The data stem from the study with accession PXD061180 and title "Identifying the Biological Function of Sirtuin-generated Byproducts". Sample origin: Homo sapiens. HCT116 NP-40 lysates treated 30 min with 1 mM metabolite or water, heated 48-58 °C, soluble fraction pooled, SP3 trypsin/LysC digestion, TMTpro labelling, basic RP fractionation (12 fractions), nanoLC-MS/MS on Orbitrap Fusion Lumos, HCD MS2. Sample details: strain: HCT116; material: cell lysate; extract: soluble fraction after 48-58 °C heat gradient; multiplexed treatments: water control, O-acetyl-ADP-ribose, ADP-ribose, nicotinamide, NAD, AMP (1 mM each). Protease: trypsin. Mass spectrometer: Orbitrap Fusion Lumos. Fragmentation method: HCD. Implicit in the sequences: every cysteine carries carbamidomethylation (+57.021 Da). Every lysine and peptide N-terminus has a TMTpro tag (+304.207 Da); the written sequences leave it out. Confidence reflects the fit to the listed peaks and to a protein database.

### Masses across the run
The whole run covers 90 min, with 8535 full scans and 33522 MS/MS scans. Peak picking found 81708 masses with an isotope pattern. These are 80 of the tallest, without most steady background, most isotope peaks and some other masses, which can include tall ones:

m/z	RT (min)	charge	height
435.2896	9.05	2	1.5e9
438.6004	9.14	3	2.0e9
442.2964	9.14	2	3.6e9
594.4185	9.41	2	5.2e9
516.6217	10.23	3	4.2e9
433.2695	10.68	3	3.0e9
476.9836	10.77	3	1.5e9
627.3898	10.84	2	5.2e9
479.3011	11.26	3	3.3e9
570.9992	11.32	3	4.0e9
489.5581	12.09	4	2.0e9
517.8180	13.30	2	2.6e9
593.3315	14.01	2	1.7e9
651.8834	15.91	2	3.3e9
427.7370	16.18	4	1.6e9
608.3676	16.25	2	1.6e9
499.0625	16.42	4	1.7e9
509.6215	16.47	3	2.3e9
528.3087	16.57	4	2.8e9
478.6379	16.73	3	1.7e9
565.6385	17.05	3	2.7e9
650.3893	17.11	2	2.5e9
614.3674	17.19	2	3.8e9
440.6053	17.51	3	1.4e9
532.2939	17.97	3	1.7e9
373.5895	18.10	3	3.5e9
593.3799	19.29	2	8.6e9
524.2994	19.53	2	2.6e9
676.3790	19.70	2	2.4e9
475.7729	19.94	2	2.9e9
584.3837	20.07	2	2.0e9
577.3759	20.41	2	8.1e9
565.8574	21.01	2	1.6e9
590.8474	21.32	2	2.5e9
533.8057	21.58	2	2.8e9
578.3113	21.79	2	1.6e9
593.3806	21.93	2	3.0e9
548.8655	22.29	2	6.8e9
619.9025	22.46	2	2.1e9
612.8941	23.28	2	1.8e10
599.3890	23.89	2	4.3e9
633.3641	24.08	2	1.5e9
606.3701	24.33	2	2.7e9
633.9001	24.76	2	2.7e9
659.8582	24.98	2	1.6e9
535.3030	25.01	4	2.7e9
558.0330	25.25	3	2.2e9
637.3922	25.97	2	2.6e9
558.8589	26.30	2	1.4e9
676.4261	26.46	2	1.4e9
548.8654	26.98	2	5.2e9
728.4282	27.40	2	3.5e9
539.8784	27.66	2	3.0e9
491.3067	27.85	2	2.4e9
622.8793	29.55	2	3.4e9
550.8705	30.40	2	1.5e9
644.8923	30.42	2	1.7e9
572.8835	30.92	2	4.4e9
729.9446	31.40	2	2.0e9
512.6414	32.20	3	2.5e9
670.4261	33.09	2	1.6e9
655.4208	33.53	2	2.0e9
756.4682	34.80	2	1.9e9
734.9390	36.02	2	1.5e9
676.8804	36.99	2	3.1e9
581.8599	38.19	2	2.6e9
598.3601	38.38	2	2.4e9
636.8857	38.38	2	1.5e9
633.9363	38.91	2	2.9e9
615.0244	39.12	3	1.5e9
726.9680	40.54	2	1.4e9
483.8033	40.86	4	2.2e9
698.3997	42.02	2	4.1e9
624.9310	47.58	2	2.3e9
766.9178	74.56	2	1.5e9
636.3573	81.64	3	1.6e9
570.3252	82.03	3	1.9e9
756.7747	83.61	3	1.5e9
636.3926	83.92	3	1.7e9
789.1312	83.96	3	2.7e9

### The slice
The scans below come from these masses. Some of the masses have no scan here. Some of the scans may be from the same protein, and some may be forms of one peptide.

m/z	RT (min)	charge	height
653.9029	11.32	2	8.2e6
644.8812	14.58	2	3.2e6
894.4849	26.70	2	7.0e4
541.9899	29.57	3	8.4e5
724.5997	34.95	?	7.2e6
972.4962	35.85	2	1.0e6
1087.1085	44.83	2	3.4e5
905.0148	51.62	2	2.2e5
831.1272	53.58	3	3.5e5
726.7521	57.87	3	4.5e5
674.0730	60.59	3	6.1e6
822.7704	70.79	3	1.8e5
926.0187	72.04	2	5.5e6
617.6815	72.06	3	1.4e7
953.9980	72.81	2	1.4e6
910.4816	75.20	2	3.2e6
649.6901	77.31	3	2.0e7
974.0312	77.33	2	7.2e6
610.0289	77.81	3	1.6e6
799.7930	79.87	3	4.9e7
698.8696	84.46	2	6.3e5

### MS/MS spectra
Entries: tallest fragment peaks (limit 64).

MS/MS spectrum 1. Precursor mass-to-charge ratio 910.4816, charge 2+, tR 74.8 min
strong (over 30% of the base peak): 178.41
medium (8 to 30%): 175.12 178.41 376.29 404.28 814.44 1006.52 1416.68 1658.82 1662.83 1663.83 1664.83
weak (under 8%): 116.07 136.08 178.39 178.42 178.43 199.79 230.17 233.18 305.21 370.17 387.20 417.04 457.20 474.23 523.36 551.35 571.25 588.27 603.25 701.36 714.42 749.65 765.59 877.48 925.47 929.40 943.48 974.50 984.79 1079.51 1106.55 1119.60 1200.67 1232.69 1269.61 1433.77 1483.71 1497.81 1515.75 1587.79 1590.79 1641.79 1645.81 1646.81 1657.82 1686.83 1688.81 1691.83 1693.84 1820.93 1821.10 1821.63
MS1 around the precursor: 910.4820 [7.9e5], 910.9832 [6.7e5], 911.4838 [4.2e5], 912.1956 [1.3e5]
Putative peptide: VFYYEILNSPDR
Conf.: secure
Source protein: 14-3-3 protein epsilon (YWHAE, P62258)
Ion assignments: 136.08: imm Y | 175.12: y1 | 305.21: whole tag | 370.17: y3-NH3 | 376.29: a1 | 387.20: y3 | 404.28: b1 | 457.20: y4-NH3 | 474.23: y4 | 523.36: a2 | 551.35: b2 | 571.25: y5-NH3 | 588.27: y5 | 603.25: internal-FYYE | 701.36: y6 | 714.42: b3 | 814.44: y7 | 877.48: b4 | 925.47: y8-H2O | 943.48: y8 | 1006.52: b5 | 1106.55: y9 | 1119.60: b6 | 1232.69: b7 | 1269.61: y10 | 1416.68: y11 | 1433.77: b9

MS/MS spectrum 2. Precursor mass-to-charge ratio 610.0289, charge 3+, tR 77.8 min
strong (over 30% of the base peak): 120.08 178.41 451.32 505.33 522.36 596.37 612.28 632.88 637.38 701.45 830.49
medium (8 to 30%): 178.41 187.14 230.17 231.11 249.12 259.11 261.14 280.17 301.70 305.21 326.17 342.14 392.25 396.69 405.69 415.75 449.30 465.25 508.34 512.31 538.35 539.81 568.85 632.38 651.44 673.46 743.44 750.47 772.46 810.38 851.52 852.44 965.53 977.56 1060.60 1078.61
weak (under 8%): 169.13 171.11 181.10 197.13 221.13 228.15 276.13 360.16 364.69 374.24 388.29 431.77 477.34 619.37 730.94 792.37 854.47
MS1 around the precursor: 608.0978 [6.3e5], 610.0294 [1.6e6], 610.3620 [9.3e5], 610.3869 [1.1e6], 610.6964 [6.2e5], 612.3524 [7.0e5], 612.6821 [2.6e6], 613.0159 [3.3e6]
Putative peptide: SLPVEFTIDAK
Conf.: secure
Source protein: Filamin-A (FLNA, P21333)
Ion assignments: 120.08: imm F | 169.13: internal-PV-CO | 197.13: internal-PV | 221.13: internal-FT-CO | 231.11: internal-FT-H2O | 249.12: internal-FT | 305.21: whole tag | 326.17: internal-PVE | 392.25: b1 | 451.32: y1 | 477.34: a2 | 505.33: b2 | 522.36: y2 | 619.37: y3-H2O | 637.38: y3 | 673.46: a4 | 701.45: b4 | 750.47: y4 | 830.49: b5 | 851.52: y5 | 977.56: b6 | 1060.60: b7-H2O | 1078.61: b7

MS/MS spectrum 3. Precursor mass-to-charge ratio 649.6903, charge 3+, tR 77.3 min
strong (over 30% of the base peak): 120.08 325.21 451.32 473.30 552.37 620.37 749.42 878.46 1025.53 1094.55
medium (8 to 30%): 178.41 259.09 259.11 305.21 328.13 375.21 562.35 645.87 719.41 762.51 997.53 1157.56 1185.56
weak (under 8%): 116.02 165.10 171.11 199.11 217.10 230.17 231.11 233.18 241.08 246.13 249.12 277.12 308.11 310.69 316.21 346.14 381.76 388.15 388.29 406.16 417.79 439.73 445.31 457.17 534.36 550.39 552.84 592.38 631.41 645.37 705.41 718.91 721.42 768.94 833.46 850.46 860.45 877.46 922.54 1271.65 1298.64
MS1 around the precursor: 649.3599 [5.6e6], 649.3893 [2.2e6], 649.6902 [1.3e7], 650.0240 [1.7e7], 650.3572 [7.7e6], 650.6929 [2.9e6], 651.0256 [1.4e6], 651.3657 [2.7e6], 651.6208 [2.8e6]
Putative peptide: PAFEEFCLPTK
Conf.: secure
Source protein: Uridine-cytidine kinase 2 (UCK2, Q9BZX2) (or a close relative)
Ion assignments: 120.08: imm F | 171.11: internal-PT-CO | 199.11: internal-PT | 241.08: internal-EE-H2O | 249.12: internal-FE-CO | 259.09: internal-EE | 259.11: internal-FE-H2O | 277.12: internal-FE | 305.21: whole tag | 308.11: internal-FC | 316.21: y3-H2O^2 | 325.21: y3^2 | 381.76: y4^2 | 388.15: internal-FEE-H2O | 406.16: internal-FEE | 445.31: a2 | 451.32: y1 | 473.30: b2 | 534.36: y2-H2O | 552.37: y2 | 592.38: a3 | 620.37: b3 | 631.41: y3-H2O | 721.42: a4 | 749.42: b4 | 762.51: y4 | 850.46: a5 | 860.45: b5-H2O | 878.46: b5 | 922.54: y5 | 997.53: a6 | 1025.53: b6 | 1157.56: a7 | 1185.56: b7 | 1298.64: b8

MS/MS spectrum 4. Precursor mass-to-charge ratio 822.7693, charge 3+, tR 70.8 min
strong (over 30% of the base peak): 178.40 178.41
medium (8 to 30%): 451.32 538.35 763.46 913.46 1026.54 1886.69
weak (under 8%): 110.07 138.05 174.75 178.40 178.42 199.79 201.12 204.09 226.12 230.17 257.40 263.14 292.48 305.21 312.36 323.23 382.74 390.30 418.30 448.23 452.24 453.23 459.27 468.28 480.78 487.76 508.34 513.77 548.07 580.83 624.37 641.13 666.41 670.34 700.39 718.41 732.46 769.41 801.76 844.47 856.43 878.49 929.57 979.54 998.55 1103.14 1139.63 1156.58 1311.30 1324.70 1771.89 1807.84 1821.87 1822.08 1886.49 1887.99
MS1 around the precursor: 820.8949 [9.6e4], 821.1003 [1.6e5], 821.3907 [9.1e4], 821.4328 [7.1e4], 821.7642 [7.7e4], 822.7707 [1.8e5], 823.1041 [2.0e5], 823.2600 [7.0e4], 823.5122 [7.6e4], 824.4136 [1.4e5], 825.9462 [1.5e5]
Putative peptide: YSDVSGLLANYTDPQSK
Conf.: secure
Source protein: INO80 complex subunit C (INO80C, Q6PI98)
Ion assignments: 305.21: whole tag | 451.32: y1 | 468.28: b1 | 538.35: y2 | 666.41: y3 | 670.34: b3 | 763.46: y4 | 769.41: b4 | 856.43: b5 | 878.49: y5 | 913.46: b6 | 979.54: y6 | 998.55: a7 | 1026.54: b7 | 1139.63: b8 | 1324.70: b10

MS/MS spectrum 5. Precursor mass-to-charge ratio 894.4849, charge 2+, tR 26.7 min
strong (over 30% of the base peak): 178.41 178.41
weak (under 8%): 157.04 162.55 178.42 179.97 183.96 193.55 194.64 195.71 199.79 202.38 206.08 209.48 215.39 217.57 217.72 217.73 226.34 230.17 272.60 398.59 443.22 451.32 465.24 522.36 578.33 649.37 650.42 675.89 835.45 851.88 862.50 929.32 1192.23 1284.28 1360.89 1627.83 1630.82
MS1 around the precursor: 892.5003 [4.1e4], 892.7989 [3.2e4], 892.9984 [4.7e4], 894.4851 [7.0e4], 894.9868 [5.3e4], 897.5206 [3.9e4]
Putative peptide: CLAWSSEQAK
Conf.: probable
Source protein: Prothrombin (F2, P00735, Bos taurus), a common contaminant
Ion assignments: 451.32: y1 | 465.24: b1 | 522.36: y2 | 578.33: b2 | 649.37: b3 | 650.42: y3 | 835.45: b4

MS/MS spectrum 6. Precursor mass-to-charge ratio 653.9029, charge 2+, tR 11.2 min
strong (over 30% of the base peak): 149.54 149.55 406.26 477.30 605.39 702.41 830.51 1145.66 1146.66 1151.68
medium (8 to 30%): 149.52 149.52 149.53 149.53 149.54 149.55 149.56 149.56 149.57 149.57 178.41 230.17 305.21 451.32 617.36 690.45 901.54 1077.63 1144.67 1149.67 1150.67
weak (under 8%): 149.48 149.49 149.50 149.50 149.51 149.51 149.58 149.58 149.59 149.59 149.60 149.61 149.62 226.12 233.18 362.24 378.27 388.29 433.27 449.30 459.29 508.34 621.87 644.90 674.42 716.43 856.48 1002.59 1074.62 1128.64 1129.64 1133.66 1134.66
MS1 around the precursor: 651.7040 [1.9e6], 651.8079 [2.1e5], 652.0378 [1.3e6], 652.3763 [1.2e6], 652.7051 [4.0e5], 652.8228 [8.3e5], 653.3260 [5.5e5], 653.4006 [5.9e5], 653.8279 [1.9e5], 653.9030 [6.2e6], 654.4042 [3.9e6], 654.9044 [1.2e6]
Putative peptide: TAPQPGK
Conf.: probable
Source protein: Filamin-A (FLNA, P21333)
Ion assignments: 305.21: whole tag | 378.27: a1 | 406.26: b1 | 449.30: a2 | 451.32: y1 | 459.29: b2-H2O | 477.30: b2 | 508.34: y2 | 605.39: y3 | 644.90: parent-H2O^2 | 674.42: a4 | 702.41: b4 | 716.43: y4-NH3 | 830.51: y5 | 856.48: b6 | 901.54: y6

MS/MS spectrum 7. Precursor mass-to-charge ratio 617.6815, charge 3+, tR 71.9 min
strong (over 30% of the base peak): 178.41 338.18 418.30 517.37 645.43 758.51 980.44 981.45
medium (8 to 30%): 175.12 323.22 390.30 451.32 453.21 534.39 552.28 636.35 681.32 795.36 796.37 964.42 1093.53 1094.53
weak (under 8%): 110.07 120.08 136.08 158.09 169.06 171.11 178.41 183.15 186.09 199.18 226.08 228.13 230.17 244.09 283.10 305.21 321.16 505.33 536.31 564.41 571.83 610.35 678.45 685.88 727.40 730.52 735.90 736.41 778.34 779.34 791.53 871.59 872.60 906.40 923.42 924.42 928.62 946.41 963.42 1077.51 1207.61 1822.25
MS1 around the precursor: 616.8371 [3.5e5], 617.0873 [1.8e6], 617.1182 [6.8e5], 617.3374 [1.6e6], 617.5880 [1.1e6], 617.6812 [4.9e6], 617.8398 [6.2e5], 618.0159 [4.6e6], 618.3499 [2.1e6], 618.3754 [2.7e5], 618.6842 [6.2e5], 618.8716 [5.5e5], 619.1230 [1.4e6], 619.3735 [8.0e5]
Putative peptide: IVQLLGQNEVDYR
Conf.: secure
Source protein: Uridine-cytidine kinase 2 (UCK2, Q9BZX2)
Ion assignments: 136.08: imm Y | 158.09: y1-NH3 | 171.11: internal-LG | 175.12: y1 | 186.09: internal-GQ | 226.08: internal-NE-H2O | 228.13: internal-VQ | 244.09: internal-NE | 305.21: whole tag | 321.16: y2-NH3 | 338.18: y2 | 390.30: a1 | 418.30: b1 | 453.21: y3 | 517.37: b2 | 552.28: y4 | 645.43: b3 | 681.32: y5 | 730.52: a4 | 758.51: b4 | 778.34: y6-NH3 | 779.34: y6-NH3 13C | 795.36: y6 | 871.59: b5 | 906.40: y7-NH3 | 923.42: y7 | 924.42: y7 13C | 928.62: b6 | 963.42: y8-NH3 | 964.42: y8-NH3 13C | 980.44: y8 | 1093.53: y9

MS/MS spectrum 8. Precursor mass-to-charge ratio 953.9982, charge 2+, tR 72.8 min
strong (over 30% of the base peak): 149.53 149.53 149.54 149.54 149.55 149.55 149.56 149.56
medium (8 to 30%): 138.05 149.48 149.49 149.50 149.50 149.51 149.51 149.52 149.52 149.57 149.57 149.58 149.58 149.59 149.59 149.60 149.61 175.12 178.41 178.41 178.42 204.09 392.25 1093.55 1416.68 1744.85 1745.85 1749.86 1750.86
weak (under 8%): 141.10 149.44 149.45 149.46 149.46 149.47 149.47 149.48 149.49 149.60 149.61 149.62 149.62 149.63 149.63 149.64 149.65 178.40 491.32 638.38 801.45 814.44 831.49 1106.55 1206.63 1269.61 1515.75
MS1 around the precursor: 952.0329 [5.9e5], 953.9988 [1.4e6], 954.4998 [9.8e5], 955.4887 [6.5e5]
Relative to scan 1, this peptide measures about 87.03 Da heavier. Shared peaks include scan 1's y1, y7, y9, y10 and y11. Shifted by that mass: that scan's b1 to 491.32 (b2 here), b2 to 638.38 (b3 here), b3 to 801.45 (b4 here), b5 to 1093.55 (b6 here), b6 to 1206.63 (b7 here).
Putative peptide: SVFYYEILNSPDR
Conf.: probable
Source protein: 14-3-3 protein epsilon (YWHAE, P62258)
Ion assignments: 175.12: y1 | 392.25: b1 | 491.32: b2 | 638.38: b3 | 801.45: b4 | 814.44: y7 | 1093.55: b6 | 1106.55: y9 | 1206.63: b7 | 1269.61: y10 | 1416.68: y11 | 1515.75: y12

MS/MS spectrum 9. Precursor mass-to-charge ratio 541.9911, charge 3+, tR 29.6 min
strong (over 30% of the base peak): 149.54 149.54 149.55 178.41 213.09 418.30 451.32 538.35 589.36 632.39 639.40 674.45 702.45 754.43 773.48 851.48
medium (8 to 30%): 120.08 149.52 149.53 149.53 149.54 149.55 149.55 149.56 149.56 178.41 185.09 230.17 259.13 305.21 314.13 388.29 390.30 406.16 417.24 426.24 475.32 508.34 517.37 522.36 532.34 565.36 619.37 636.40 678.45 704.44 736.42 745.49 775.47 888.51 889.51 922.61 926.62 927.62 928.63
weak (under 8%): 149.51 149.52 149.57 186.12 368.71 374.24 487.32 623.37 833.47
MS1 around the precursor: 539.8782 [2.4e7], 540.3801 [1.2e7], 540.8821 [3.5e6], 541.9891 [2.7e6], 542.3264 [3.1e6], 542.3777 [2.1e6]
Putative peptide: LGGGLAPDTSK
Conf.: secure
Source protein: SAM and SH3 domain-containing protein 1 (SASH1, O94885)
Ion assignments: 185.09: internal-PD-CO | 213.09: internal-PD | 305.21: whole tag | 314.13: internal-PDT | 368.71: y4-H2O^2 | 390.30: a1 | 417.24: y5-H2O^2 | 418.30: b1 | 426.24: y5^2 | 451.32: y1 | 475.32: b2 | 532.34: b3 | 538.35: y2 | 589.36: b4 | 639.40: y3 | 674.45: a5 | 702.45: b5 | 736.42: y4-H2O | 745.49: a6 | 754.43: y4 | 773.48: b6 | 833.47: y5-H2O | 851.48: y5

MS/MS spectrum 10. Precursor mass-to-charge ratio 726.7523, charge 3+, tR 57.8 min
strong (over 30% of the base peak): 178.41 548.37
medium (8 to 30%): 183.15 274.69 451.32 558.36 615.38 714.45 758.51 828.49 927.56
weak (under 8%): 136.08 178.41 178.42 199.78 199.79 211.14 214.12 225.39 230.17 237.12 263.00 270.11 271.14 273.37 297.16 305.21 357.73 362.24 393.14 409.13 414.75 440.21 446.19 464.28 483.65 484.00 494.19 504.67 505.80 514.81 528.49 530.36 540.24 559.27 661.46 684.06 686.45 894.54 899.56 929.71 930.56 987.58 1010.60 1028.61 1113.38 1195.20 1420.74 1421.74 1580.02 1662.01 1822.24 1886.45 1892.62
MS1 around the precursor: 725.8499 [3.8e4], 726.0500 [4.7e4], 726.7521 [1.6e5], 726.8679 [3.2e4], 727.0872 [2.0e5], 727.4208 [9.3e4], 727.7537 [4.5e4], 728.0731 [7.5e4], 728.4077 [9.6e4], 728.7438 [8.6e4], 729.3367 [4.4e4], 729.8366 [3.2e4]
Putative peptide: GPVGVNVTYGGDPIPK
Conf.: secure
Source protein: Filamin-A (FLNA, P21333)
Ion assignments: 136.08: imm Y | 183.15: internal-PI-CO | 211.14: internal-PI | 214.12: internal-VN | 270.11: internal-GDP | 271.14: internal-GVN | 274.69: y2^2 | 305.21: whole tag | 362.24: b1 | 393.14: internal-YGGD | 451.32: y1 | 530.36: a3 | 548.37: y2 | 558.36: b3 | 615.38: b4 | 661.46: y3 | 686.45: a5 | 714.45: b5 | 758.51: y4 | 828.49: b6 | 899.56: a7 | 927.56: b7 | 930.56: y6 | 987.58: y7 | 1010.60: b8-H2O | 1028.61: b8 | 1420.74: b12 | 1421.74: b12 13C

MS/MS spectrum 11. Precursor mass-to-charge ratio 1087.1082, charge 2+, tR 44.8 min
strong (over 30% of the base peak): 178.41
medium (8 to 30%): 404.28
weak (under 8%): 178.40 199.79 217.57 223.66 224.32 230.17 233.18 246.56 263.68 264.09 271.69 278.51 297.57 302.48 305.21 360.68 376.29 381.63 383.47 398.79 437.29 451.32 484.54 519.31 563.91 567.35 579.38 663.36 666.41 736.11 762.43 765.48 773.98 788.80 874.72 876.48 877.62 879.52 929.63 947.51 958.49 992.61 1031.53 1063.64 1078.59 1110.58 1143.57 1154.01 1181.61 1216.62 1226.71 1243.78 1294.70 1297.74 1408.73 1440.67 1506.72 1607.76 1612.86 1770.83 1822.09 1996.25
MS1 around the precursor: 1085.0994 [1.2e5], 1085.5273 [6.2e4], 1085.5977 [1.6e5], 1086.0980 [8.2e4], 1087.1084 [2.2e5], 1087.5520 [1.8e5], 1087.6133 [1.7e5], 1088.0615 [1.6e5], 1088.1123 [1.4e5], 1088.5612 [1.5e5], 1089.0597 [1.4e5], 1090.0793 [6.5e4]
Putative peptide: VDGSVNAYAINVSQK
Conf.: secure
Source protein: U4/U6.U5 small nuclear ribonucleoprotein 27 kDa protein (SNRNP27, Q8WVK2)
Ion assignments: 305.21: whole tag | 376.29: a1 | 404.28: b1 | 451.32: y1 | 519.31: b2 | 579.38: y2 | 663.36: b4 | 666.41: y3 | 762.43: b5 | 765.48: y4 | 876.48: b6 | 879.52: y5 | 947.51: b7 | 992.61: y6 | 1063.64: y7 | 1078.59: parent-NH3^2 | 1110.58: b8 | 1181.61: b9 | 1226.71: y8 | 1294.70: b10 | 1297.74: y9 | 1408.73: b11

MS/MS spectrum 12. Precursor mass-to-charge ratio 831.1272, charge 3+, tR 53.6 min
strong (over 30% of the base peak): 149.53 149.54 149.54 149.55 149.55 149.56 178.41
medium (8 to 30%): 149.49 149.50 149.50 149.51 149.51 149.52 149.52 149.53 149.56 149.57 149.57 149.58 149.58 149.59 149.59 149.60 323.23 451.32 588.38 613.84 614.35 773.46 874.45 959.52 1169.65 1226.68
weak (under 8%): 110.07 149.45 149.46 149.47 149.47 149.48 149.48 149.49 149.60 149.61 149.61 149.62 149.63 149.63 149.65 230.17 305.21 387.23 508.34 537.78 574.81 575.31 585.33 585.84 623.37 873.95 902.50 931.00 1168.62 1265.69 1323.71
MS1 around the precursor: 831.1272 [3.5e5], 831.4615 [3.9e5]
Putative peptide: PGSPFQFTVGPLGEGGAHK
Conf.: probable
Source protein: Filamin-A (FLNA, P21333) (or a close relative)
Ion assignments: 110.07: imm H | 305.21: whole tag | 387.23: y5^2 | 451.32: y1 | 585.33: y9^2 | 585.84: y9^2 13C | 588.38: y2 | 613.84: y10^2 | 614.35: y10^2 13C | 773.46: y5 | 902.50: y6 | 959.52: y7 | 1226.68: y10 | 1265.69: b9

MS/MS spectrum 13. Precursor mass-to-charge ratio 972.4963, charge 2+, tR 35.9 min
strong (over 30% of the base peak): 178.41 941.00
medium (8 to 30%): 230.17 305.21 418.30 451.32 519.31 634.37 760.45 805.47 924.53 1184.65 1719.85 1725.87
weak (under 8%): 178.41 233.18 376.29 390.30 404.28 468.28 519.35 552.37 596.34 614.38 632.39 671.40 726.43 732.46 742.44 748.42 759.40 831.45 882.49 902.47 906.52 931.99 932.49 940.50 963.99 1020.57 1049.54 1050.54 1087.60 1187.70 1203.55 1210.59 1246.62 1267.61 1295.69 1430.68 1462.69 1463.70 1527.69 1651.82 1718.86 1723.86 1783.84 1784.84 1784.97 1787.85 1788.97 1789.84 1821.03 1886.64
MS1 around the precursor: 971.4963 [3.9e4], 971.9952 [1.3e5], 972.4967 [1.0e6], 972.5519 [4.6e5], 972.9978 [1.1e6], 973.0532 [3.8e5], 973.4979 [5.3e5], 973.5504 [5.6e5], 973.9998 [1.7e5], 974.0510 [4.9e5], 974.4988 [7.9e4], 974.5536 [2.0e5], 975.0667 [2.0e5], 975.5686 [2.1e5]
Putative peptide: ITDNM(+15.99)FCAGYK
Conf.: secure
Source protein: Prothrombin (F2, P00735, Bos taurus), a common contaminant
Ion assignments: 305.21: whole tag | 390.30: a1 | 418.30: b1 | 451.32: y1 | 519.35: b2 | 614.38: y2 | 634.37: b3 | 671.40: y3 | 742.44: y4 | 748.42: b4 | 831.45: b5-CH4SO | 902.47: y5 | 940.50: parent-CH4SO^2 | 1049.54: y6 | 1246.62: y8-CH4SO | 1462.69: y10-CH4SO | 1463.70: y10-CH4SO 13C

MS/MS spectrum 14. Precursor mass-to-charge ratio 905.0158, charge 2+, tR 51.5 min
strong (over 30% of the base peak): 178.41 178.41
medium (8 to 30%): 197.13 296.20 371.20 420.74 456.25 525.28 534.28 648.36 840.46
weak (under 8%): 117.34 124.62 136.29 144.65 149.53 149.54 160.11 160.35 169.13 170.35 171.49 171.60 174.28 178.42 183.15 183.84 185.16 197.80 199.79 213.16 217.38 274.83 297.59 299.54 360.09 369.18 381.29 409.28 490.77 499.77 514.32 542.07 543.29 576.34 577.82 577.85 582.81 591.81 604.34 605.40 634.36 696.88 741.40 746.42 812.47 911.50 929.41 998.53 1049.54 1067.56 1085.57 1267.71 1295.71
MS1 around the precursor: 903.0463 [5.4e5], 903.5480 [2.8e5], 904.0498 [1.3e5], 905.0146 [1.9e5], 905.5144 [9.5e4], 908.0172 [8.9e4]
Putative peptide: NGQHVASSPIPVVIS
Conf.: secure
Source protein: Filamin-A (FLNA, P21333)
Ion assignments: 296.20: internal-PVV | 409.28: internal-IPVV | 490.77: b7-H2O^2 | 499.77: b7^2 | 514.32: y5 | 534.28: b8-H2O^2 | 543.29: b8^2 | 576.34: a3 | 582.81: b9-H2O^2 | 591.81: b9^2 | 604.34: b3 | 648.36: b10^2 | 696.88: b11^2 | 741.40: b4 | 746.42: b12^2 | 812.47: a5 | 840.46: b5 | 911.50: b6 | 998.53: b7 | 1067.56: b8-H2O | 1085.57: b8 | 1267.71: a10 | 1295.71: b10

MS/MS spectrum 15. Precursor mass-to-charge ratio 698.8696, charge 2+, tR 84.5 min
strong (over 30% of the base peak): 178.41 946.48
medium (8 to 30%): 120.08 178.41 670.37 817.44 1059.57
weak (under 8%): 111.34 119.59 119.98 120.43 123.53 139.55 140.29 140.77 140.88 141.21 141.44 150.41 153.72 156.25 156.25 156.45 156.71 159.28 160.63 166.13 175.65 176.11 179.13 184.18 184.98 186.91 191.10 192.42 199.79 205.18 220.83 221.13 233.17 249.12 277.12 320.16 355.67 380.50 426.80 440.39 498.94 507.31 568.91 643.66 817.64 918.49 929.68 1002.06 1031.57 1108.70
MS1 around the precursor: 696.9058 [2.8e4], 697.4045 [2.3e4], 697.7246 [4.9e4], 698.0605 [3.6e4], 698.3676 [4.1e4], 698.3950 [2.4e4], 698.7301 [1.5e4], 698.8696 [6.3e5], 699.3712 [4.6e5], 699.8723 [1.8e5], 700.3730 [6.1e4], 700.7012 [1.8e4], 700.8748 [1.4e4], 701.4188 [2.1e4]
Putative peptide: TTYFEIFTA
Conf.: secure
Source protein: Filamin-A (FLNA, P21333)
Ion assignments: 120.08: imm F | 191.10: y2 | 221.13: internal-FT-CO | 249.12: internal-FT | 277.12: internal-FE | 320.16: y3-H2O | 507.31: b2 | 670.37: b3 | 817.44: b4 | 918.49: a5 | 946.48: b5 | 1031.57: a6 | 1059.57: b6

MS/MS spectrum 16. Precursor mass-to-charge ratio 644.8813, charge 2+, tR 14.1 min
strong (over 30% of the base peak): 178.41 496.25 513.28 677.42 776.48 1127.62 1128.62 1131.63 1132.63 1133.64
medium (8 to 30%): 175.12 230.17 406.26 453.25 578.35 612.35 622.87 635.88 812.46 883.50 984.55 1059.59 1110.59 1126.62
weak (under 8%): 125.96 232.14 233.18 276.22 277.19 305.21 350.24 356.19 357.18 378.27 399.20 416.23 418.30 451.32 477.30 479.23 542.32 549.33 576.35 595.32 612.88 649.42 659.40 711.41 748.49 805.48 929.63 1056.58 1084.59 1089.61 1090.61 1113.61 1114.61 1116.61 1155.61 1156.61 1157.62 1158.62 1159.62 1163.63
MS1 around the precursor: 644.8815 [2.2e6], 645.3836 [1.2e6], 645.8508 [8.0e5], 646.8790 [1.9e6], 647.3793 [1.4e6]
Putative peptide: TATVVPPSGR
Conf.: secure
Source protein: Filamin-A (FLNA, P21333)
Ion assignments: 175.12: y1 | 232.14: y2 | 305.21: whole tag | 378.27: a1 | 399.20: y4-NH3 | 406.26: b1 | 416.23: y4 | 477.30: b2 | 496.25: y5-NH3 | 513.28: y5 | 578.35: b3 | 595.32: y6-NH3 | 612.35: y6 | 635.88: parent-H2O^2 | 649.42: a4 | 659.40: b4-H2O | 677.42: b4 | 711.41: y7 | 748.49: a5 | 776.48: b5 | 812.46: y8 | 883.50: y9

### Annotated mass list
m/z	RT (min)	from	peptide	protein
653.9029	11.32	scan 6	TAPQPGK	FLNA
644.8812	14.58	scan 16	TATVVPPSGR	FLNA
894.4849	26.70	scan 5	CLAWSSEQAK	F2 of Bos taurus, a contaminant
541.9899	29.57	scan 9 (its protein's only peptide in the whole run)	LGGGLAPDTSK	SASH1 (rests on one peptide)
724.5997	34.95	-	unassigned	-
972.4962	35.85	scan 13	ITDNM(+15.99)FCAGYK	F2 of Bos taurus, a contaminant
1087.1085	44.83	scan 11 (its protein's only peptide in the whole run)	VDGSVNAYAINVSQK	SNRNP27 (rests on one peptide)
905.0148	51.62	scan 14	NGQHVASSPIPVVIS	FLNA
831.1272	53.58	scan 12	PGSPFQFTVGPLGEGGAHK	FLNA (or a close relative)
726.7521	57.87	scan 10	GPVGVNVTYGGDPIPK	FLNA
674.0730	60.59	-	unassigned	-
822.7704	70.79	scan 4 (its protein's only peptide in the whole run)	YSDVSGLLANYTDPQSK	INO80C (rests on one peptide)
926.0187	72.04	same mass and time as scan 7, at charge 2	IVQLLGQNEVDYR	UCK2
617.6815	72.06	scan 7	IVQLLGQNEVDYR	UCK2
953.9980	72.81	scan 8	SVFYYEILNSPDR	YWHAE
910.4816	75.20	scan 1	VFYYEILNSPDR	YWHAE
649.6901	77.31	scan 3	PAFEEFCLPTK	UCK2 (or a close relative)
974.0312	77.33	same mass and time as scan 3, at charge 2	PAFEEFCLPTK	UCK2 (or a close relative)
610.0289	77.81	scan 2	SLPVEFTIDAK	FLNA
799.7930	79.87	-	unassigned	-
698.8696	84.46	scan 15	TTYFEIFTA	FLNA

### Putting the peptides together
- Scans 1 and 8: 2 peptides of 14-3-3 protein epsilon (YWHAE, P62258). These scans cover residues 178-190 of its 255 residues.
- Scans 2, 6, 10, 12, 14, 15 and 16: 7 peptides of Filamin-A (FLNA, P21333). These scans cover residues 401-409, 943-958, 1563-1573, 1713-1719, 1984-1993, 2026-2040 and 2222-2240 of its 2647 residues. 1 of the peptides could also come from a close relative.
- Scans 3 and 7: 2 peptides of Uridine-cytidine kinase 2 (UCK2, Q9BZX2). These scans cover residues 40-52 and 191-201 of its 261 residues. 1 of the peptides could also come from a close relative.
- Scans 5 and 13: 2 peptides of Prothrombin (F2, P00735, Bos taurus), a common contaminant. These scans cover residues 235-244 and 547-557 of its 625 residues.